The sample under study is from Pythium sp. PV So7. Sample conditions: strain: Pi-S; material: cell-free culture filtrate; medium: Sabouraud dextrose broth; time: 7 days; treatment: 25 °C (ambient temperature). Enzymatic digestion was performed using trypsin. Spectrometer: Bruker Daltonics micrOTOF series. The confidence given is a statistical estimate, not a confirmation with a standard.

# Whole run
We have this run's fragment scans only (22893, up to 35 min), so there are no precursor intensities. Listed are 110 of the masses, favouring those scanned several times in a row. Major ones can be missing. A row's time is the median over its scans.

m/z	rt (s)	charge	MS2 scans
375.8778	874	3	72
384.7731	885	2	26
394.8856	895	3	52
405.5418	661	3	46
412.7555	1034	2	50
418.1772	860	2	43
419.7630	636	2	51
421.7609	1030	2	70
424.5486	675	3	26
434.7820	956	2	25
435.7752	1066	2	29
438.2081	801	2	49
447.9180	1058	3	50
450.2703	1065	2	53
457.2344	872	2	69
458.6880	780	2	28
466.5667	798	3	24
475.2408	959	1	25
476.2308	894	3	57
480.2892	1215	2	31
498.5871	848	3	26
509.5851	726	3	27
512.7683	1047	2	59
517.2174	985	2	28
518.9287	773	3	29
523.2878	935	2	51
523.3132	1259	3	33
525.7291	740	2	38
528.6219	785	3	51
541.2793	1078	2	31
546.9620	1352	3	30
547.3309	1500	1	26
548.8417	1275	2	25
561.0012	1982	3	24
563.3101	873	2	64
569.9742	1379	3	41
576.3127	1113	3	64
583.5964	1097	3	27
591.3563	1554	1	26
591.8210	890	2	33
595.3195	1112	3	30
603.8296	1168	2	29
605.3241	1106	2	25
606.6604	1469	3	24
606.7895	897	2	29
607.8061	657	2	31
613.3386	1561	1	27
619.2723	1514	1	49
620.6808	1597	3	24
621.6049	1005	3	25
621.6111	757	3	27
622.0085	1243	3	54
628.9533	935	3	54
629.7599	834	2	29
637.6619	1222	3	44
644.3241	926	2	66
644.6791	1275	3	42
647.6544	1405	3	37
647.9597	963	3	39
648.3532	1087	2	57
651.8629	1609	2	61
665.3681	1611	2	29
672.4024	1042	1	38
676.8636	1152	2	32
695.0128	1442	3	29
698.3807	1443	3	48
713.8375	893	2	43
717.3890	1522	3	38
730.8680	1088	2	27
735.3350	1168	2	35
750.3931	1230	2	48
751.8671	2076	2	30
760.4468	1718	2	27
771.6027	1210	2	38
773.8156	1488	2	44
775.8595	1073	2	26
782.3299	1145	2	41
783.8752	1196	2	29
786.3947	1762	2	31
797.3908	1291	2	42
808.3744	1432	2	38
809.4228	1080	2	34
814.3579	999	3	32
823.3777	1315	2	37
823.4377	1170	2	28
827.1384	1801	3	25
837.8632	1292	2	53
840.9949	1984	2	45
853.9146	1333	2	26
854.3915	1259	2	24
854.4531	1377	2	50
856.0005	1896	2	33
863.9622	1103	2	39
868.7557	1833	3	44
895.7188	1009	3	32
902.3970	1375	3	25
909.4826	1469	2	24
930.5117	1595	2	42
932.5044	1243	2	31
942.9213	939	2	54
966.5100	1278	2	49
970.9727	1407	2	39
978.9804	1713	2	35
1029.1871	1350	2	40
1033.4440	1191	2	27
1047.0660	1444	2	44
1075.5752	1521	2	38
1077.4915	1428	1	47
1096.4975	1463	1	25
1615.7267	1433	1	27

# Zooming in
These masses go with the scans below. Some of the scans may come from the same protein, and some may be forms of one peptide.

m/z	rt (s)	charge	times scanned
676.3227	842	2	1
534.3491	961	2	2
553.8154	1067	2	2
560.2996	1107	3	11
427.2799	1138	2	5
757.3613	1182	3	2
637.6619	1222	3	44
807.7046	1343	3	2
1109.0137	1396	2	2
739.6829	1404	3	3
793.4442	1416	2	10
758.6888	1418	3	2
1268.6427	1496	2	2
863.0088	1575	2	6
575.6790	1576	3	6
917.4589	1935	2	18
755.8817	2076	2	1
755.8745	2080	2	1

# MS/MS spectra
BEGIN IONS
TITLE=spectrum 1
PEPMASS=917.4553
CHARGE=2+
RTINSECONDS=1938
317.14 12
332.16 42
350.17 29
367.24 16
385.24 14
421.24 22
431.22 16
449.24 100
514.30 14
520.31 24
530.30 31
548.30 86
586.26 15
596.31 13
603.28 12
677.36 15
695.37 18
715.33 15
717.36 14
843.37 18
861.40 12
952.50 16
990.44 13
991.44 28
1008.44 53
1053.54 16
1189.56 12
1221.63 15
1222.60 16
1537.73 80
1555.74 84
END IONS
Match: YSVVVFEQTWTNTLF (0.85)
Fragment matches: 350.17: b3, 449.24: b4, 548.30: b5, 695.37: b6, 1053.54: b9, 1555.74: b13, 332.16: b3-18, 530.30: b5-18, 677.36: b6-18, 1222.60: b10-17, 1537.73: b13-18, 421.24: a4, 520.31: a5, 317.14: internal TNT

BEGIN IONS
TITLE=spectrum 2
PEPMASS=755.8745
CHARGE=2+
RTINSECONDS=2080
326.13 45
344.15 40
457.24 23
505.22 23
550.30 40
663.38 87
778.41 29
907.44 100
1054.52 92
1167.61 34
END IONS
Match: [+42.0106]-ATELFEDIFEVR (0.99)
Fragment matches: 550.30: y4, 663.38: y5, 778.41: y6, 907.44: y7, 1054.52: y8, 1167.61: y9, 344.15: b3, 326.13: b3-18

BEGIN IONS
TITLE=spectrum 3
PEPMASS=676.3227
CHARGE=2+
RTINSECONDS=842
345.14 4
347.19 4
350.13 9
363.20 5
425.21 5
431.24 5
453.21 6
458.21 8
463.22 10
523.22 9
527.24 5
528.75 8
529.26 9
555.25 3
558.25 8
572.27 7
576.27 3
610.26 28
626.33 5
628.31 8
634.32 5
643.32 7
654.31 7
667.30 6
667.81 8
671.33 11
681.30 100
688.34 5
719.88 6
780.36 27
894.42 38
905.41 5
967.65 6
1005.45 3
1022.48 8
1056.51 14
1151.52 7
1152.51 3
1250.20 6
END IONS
Match: LSEQNVASC[+57.0215]STR (0.99)
Fragment matches: 363.20: y3, 523.22: y4, 610.26: y5, 681.30: y6, 780.36: y7, 894.42: y8, 1022.48: y9, 1151.52: y10, 572.27: b5, 671.33: b6, 1005.45: y9-17, 555.25: b5-17, 654.31: b6-17, 667.30: precursor-18(2+), 667.81: precursor-17(2+)

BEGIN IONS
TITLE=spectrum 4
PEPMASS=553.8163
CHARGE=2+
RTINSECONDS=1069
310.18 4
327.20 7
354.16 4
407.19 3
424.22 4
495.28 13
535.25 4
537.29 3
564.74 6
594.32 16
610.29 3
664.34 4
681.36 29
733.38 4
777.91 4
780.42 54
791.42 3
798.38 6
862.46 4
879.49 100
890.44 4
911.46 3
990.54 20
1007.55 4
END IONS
Match: VQVVSGLNYK (0.99)
Fragment matches: 310.18: y2, 424.22: y3, 594.32: y5, 681.36: y6, 780.42: y7, 879.49: y8, 1007.55: y9, 327.20: b3, 407.19: y3-17, 664.34: y6-17, 862.46: y8-17, 990.54: y9-17, 495.28: y9-18(2+)

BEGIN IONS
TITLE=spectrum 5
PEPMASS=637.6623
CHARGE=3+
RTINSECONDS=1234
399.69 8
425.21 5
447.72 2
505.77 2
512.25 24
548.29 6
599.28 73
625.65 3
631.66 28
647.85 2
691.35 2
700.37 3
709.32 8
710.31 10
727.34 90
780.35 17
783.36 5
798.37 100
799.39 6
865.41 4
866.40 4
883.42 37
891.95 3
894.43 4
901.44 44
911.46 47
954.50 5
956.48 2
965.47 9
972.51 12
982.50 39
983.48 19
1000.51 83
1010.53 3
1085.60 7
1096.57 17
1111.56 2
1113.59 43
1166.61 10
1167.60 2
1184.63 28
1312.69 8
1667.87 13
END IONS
Match: not identified

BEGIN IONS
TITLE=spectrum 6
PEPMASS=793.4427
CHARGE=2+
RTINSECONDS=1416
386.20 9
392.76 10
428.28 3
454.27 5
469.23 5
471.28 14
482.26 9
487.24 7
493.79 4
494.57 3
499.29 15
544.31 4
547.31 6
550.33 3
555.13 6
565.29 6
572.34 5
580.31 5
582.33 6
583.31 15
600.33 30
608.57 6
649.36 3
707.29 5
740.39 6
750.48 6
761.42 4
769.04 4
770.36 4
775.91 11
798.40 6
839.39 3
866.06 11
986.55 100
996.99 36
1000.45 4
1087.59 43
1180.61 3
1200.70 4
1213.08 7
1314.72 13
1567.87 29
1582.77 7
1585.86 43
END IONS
Match: TGINLTPQTIAELSK (0.90)
Fragment matches: 547.31: y5, 986.55: y9, 493.79: y9(2+), 1087.59: y10, 544.31: y10(2+), 1200.70: y11, 1314.72: y12, 386.20: b4, 499.29: b5, 600.33: b6, 649.36: y12-17(2+), 482.26: b5-17, 582.33: b6-18, 583.31: b6-17, 572.34: a6

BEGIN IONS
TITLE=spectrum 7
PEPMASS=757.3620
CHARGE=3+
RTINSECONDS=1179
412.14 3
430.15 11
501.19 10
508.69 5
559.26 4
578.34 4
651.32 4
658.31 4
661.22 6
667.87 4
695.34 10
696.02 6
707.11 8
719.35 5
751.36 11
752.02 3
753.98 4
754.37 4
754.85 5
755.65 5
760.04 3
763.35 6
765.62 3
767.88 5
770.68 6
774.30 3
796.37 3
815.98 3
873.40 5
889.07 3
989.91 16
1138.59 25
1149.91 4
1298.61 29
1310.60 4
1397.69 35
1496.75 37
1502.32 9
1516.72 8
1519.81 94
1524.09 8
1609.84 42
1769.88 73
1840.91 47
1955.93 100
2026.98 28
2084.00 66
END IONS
Match: DAGADAC[+57.0215]LVVC[+57.0215]PYYNKPTQK (0.99)
Fragment matches: 1138.59: y9, 1298.61: y10, 1397.69: y11, 1496.75: y12, 1609.84: y13, 1769.88: y14, 1840.91: y15, 1955.93: y16, 2026.98: y17, 2084.00: y18, 430.15: b5, 501.19: b6, 661.22: b7, 774.30: b8, 412.14: b5-18, 751.36: precursor-18(3+)

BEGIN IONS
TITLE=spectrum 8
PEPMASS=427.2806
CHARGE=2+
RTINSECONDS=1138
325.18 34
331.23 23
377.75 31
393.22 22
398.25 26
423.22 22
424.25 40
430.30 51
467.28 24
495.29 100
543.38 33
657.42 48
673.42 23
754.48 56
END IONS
Match: VPNIVAIK (0.95)
Fragment matches: 331.23: y3, 430.30: y4, 543.38: y5, 657.42: y6, 754.48: y7, 377.75: y7(2+), 424.25: b4

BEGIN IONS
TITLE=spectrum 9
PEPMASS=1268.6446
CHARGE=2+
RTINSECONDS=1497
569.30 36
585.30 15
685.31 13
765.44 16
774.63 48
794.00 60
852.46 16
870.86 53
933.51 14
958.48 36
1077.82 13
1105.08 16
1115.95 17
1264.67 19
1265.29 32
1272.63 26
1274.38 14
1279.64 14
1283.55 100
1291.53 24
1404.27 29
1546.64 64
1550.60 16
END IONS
Match: AAVAQQPVSVAIEADQPEFQFYK (0.80)
Fragment matches: 585.30: y4, 958.48: y7, 569.30: b6, 765.44: b8, 852.46: b9, 1264.67: b13, 933.51: b10-18

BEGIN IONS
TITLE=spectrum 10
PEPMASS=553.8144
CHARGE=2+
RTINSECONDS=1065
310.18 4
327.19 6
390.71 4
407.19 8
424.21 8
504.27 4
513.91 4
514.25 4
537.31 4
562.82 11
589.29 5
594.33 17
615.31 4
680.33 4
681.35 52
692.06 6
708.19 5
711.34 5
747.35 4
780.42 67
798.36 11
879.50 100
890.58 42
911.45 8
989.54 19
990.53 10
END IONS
Same precursor as scan 4 and at about the same time. The peaks in common include scan 4's y2, y3, y5, y6, y7 and y8.
Match: VQVVSGLNYK (0.99)
Fragment matches: 310.18: y2, 424.21: y3, 537.31: y4, 594.33: y5, 681.35: y6, 780.42: y7, 390.71: y7(2+), 879.50: y8, 504.27: y9(2+), 407.19: y3-17, 989.54: y9-18, 990.53: y9-17

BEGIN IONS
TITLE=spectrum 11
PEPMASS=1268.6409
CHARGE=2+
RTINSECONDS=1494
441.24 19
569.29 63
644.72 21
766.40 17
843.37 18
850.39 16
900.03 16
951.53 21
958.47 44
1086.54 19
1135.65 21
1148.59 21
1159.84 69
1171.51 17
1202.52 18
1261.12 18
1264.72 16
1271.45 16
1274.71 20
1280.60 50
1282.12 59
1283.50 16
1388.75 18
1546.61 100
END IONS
Match: AAVAQQPVSVAIEADQPEFQFYK (0.60)
Fragment matches: 958.47: y7, 1086.54: y8, 441.24: b5, 951.53: b10, 1135.65: b12

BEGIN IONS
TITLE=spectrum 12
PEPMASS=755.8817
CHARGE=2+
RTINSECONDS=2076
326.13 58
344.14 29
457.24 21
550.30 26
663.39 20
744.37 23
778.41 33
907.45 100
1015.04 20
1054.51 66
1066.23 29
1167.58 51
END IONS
Same precursor as scan 2 and at about the same time. The peaks in common include scan 2's b3, y4, y5, y6, y7 and y8.
Match: [+42.0106]-ATELFEDIFEVR (0.99)
Fragment matches: 550.30: y4, 663.39: y5, 778.41: y6, 907.45: y7, 1054.51: y8, 344.14: b3, 326.13: b3-18

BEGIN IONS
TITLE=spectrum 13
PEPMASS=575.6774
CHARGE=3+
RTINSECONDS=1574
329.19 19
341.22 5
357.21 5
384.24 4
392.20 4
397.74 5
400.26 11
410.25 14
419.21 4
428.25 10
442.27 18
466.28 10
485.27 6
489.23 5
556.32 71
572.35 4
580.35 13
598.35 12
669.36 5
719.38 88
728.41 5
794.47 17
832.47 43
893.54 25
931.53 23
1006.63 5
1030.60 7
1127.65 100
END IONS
Match: AVASVGLPVVLYNIPGR (0.99)
Fragment matches: 329.19: y3, 442.27: y4, 556.32: y5, 719.38: y6, 832.47: y7, 931.53: y8, 466.28: y8(2+), 1030.60: y9, 1127.65: y10, 428.25: b5, 485.27: b6, 598.35: b7, 794.47: b9, 893.54: b10, 1006.63: b11, 410.25: b5-18, 580.35: b7-18

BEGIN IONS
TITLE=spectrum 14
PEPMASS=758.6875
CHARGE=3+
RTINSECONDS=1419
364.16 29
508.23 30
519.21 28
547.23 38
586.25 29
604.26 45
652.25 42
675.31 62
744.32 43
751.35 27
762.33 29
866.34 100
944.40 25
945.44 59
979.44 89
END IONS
Match: [+57.0215]-VSTDSGASVTAYVLDVC[+57.0215]QGC[+57.0215]K (0.40)
Fragment matches: 652.25: y5, 866.34: y7, 979.44: y8, 547.23: b5, 604.26: b6, 762.33: b8, 586.25: b6-18, 744.32: b8-18

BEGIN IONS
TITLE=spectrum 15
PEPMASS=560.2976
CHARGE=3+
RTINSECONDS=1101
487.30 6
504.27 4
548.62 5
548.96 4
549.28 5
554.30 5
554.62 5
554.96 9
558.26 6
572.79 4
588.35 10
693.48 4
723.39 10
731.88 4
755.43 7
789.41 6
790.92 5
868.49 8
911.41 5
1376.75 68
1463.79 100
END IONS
Match: no confident match

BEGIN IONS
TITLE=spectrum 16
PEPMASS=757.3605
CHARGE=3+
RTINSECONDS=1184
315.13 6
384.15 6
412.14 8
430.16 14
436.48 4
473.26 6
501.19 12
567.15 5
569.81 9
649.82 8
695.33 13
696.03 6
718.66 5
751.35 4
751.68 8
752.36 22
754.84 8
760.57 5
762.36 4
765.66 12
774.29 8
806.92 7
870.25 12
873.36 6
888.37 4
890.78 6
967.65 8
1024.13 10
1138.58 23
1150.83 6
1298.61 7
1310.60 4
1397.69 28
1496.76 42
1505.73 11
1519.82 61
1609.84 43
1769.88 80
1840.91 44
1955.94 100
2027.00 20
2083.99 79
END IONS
The same precursor as scan 7 and at about the same time. Shared peaks include that scan's y11, y12, y13, y14, y15, y16, y17 and y18.
Match: DAGADAC[+57.0215]LVVC[+57.0215]PYYNKPTQK (0.99)
Fragment matches: 1138.58: y9, 1298.61: y10, 649.82: y10(2+), 1397.69: y11, 1496.76: y12, 1609.84: y13, 1769.88: y14, 1840.91: y15, 1955.94: y16, 2027.00: y17, 2083.99: y18, 315.13: b4, 430.16: b5, 501.19: b6, 412.14: b5-18, 751.35: precursor-18(3+), 751.68: precursor-17(3+)

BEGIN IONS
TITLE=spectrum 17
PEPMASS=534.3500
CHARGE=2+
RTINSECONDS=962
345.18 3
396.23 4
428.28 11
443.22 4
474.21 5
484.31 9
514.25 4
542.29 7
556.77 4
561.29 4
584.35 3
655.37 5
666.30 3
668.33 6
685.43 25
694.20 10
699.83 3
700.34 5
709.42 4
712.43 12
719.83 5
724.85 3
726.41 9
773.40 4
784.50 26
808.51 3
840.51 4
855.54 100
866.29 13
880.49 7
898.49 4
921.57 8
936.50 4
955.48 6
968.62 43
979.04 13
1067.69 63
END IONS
Match: VLAVTRPALK (0.99)
Fragment matches: 685.43: y6, 784.50: y7, 855.54: y8, 428.28: y8(2+), 968.62: y9, 484.31: b5, 808.51: b8, 1067.69: precursor

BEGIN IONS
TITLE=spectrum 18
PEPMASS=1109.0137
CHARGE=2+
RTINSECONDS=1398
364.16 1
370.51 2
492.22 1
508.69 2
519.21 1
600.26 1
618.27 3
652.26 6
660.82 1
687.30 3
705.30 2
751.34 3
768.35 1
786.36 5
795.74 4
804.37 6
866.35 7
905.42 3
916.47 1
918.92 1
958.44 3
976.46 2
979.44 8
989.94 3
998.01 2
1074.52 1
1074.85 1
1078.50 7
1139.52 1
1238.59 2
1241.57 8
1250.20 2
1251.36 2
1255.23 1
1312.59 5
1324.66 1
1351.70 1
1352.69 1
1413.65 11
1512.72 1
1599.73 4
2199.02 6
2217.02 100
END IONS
Match: VSTDSGASVTAYVLDVC[+57.0215]QGC[+57.0215]K (0.99)
Fragment matches: 364.16: y3, 492.22: y4, 652.26: y5, 751.34: y6, 866.35: y7, 979.44: y8, 1078.50: y9, 1241.57: y10, 1312.59: y11, 1413.65: y12, 1512.72: y13, 1599.73: y14, 618.27: b7, 705.30: b8, 804.37: b9, 905.42: b10, 976.46: b11, 1139.52: b12, 1238.59: b13, 1351.70: b14, 600.26: b7-18, 687.30: b8-18, 786.36: b9-18, 958.44: b11-18, 2217.02: precursor, 1352.69: b14 iso1

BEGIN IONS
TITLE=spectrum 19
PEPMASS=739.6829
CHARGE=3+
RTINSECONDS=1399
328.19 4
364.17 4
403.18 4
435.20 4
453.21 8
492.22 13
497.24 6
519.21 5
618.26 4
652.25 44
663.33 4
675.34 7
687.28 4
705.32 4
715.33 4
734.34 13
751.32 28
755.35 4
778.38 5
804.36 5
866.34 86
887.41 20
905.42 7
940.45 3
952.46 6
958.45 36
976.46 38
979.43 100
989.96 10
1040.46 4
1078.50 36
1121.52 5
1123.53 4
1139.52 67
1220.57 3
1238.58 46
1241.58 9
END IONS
Same neutral mass as scan 18, in a different charge state and at about the same time. Recurring here: that scan's y3, y4, y5, y6, y7, y8, y9 and y10.
Match: VSTDSGASVTAYVLDVC[+57.0215]QGC[+57.0215]K (0.99)
Fragment matches: 364.17: y3, 492.22: y4, 652.25: y5, 751.32: y6, 866.34: y7, 979.43: y8, 1078.50: y9, 1241.58: y10, 403.18: b4, 618.26: b7, 705.32: b8, 804.36: b9, 905.42: b10, 976.46: b11, 1139.52: b12, 1238.58: b13, 687.28: b8-18, 887.41: b10-18, 958.45: b11-18, 1121.52: b12-18, 1220.57: b13-18

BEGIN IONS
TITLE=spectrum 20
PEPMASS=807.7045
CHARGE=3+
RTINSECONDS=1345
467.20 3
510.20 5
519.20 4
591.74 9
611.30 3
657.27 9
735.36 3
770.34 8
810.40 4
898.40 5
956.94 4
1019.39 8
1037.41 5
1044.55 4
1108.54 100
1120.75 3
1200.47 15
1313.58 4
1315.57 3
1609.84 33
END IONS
Match: AC[+57.0215]LM[+15.9949]EGASNSYIPLQFM[+15.9949]NSQK (0.90)
Fragment matches: 770.34: y6, 898.40: y7, 1108.54: y9, 1037.41: b10, 1200.47: b11, 1044.55: y9-64, 956.94: y17-17(2+), 1019.39: b10-18

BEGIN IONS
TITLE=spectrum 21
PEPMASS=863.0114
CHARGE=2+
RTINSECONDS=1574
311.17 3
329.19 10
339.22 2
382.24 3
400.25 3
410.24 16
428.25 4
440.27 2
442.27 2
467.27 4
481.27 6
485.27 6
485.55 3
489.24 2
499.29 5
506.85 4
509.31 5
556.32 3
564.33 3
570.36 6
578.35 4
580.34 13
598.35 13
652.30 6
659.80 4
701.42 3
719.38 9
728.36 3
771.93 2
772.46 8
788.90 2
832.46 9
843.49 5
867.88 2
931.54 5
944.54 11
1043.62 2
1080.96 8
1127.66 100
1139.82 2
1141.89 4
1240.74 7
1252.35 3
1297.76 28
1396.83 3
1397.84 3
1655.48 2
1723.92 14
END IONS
The same neutral mass as scan 13, at another charge and at about the same time. Recurring here: scan 13's b7, y3, y4, y5, y6, y7, y8 and y10.
Match: AVASVGLPVVLYNIPGR (0.99)
Fragment matches: 329.19: y3, 442.27: y4, 556.32: y5, 719.38: y6, 832.46: y7, 931.54: y8, 1127.66: y10, 564.33: y10(2+), 1240.74: y11, 1297.76: y12, 428.25: b5, 485.27: b6, 598.35: b7, 1396.83: b14, 311.17: b4-18, 410.24: b5-18, 467.27: b6-18, 580.34: b7-18, 570.36: a7

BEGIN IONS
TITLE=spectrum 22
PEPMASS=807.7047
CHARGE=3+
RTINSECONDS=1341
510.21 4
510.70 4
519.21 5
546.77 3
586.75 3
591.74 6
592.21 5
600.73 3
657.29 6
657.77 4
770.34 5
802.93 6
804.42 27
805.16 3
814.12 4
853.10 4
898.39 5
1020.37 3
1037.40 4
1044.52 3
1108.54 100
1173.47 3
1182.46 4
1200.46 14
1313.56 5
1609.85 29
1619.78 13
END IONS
The same precursor as scan 20 and at about the same time. The peaks in common include that scan's b10, b11, y6 and y9.
Match: AC[+57.0215]LM[+15.9949]EGASNSYIPLQFM[+15.9949]NSQK (0.60)
Fragment matches: 770.34: y6, 1108.54: y9, 1037.40: b10, 1200.46: b11, 1313.56: b12, 1020.37: b10-17, 1182.46: b11-18

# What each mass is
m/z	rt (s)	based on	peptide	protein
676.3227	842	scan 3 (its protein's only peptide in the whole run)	LSEQNVASC[+57.0215]STR	Peptidase C1A papain C-terminal domain-containing protein (A0AAD5M3F1) (rests on one peptide)
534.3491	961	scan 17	VLAVTRPALK	a variant or close relative of 4-hydroxy-tetrahydrodipicolinate synthase (A0A8K1CH39)
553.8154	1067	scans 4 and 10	VQVVSGLNYK	Cystatin domain-containing protein (A0AAD5LRM4)
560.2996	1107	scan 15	not assigned	-
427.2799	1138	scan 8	VPNIVAIK	4-hydroxy-tetrahydrodipicolinate synthase (A0A8K1CH39)
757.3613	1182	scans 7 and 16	DAGADAC[+57.0215]LVVC[+57.0215]PYYNKPTQK	4-hydroxy-tetrahydrodipicolinate synthase (A0A8K1CH39)
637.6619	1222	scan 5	not assigned	-
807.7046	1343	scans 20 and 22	AC[+57.0215]LM[+15.9949]EGASNSYIPLQFM[+15.9949]NSQK	Peroxisomal ATPase PEX1 (A0AAD5M3G1)
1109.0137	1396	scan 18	VSTDSGASVTAYVLDVC[+57.0215]QGC[+57.0215]K	Peroxisomal ATPase PEX1 (A0AAD5M3G1)
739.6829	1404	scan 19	VSTDSGASVTAYVLDVC[+57.0215]QGC[+57.0215]K	Peroxisomal ATPase PEX1 (A0AAD5M3G1)
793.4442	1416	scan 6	TGINLTPQTIAELSK	4-hydroxy-tetrahydrodipicolinate synthase (A0A8K1CH39)
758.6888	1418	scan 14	[+57.0215]-VSTDSGASVTAYVLDVC[+57.0215]QGC[+57.0215]K (only a guess)	Peroxisomal ATPase PEX1 (A0AAD5M3G1), if the peptide is right
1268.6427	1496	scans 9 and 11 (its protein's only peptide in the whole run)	AAVAQQPVSVAIEADQPEFQFYK (uncertain)	Peptidase C1A papain C-terminal domain-containing protein (A0AAD5Q2E8), if the peptide is right (rests on one peptide)
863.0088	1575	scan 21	AVASVGLPVVLYNIPGR	4-hydroxy-tetrahydrodipicolinate synthase (A0A8K1CH39)
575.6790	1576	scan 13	AVASVGLPVVLYNIPGR	4-hydroxy-tetrahydrodipicolinate synthase (A0A8K1CH39)
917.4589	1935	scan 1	YSVVVFEQTWTNTLF	Cystatin domain-containing protein (A0AAD5LRM4)
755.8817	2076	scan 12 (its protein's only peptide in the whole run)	[+42.0106]-ATELFEDIFEVR	DNA-directed RNA polymerases I, II, and III subunit RPABC3 (A0A8K1CV64) (rests on one peptide)
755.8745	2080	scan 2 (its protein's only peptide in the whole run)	[+42.0106]-ATELFEDIFEVR	DNA-directed RNA polymerases I, II, and III subunit RPABC3 (A0A8K1CV64) (rests on one peptide)

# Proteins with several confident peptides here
- Scans 1, 4 and 10: 2 peptides of Cystatin domain-containing protein (P43SY_011094, A0AAD5LRM4, Pythium insidiosum). These scans cover residues 108-122 and 173-182 of its 237 residues.
- Scans 6, 7, 8, 13, 16, 17 and 21: 5 peptides of 4-hydroxy-tetrahydrodipicolinate synthase (Poli38472_002203, A0A8K1CH39, Pythium oligandrum) or of its close relatives.
- Scans 18, 19 and 20: 2 peptides of Peroxisomal ATPase PEX1 (P43SY_009144, A0AAD5M3G1, Pythium insidiosum). These scans cover residues 78-98 and 141-161 of its 1688 residues. Scans 14 and 22 may belong here too.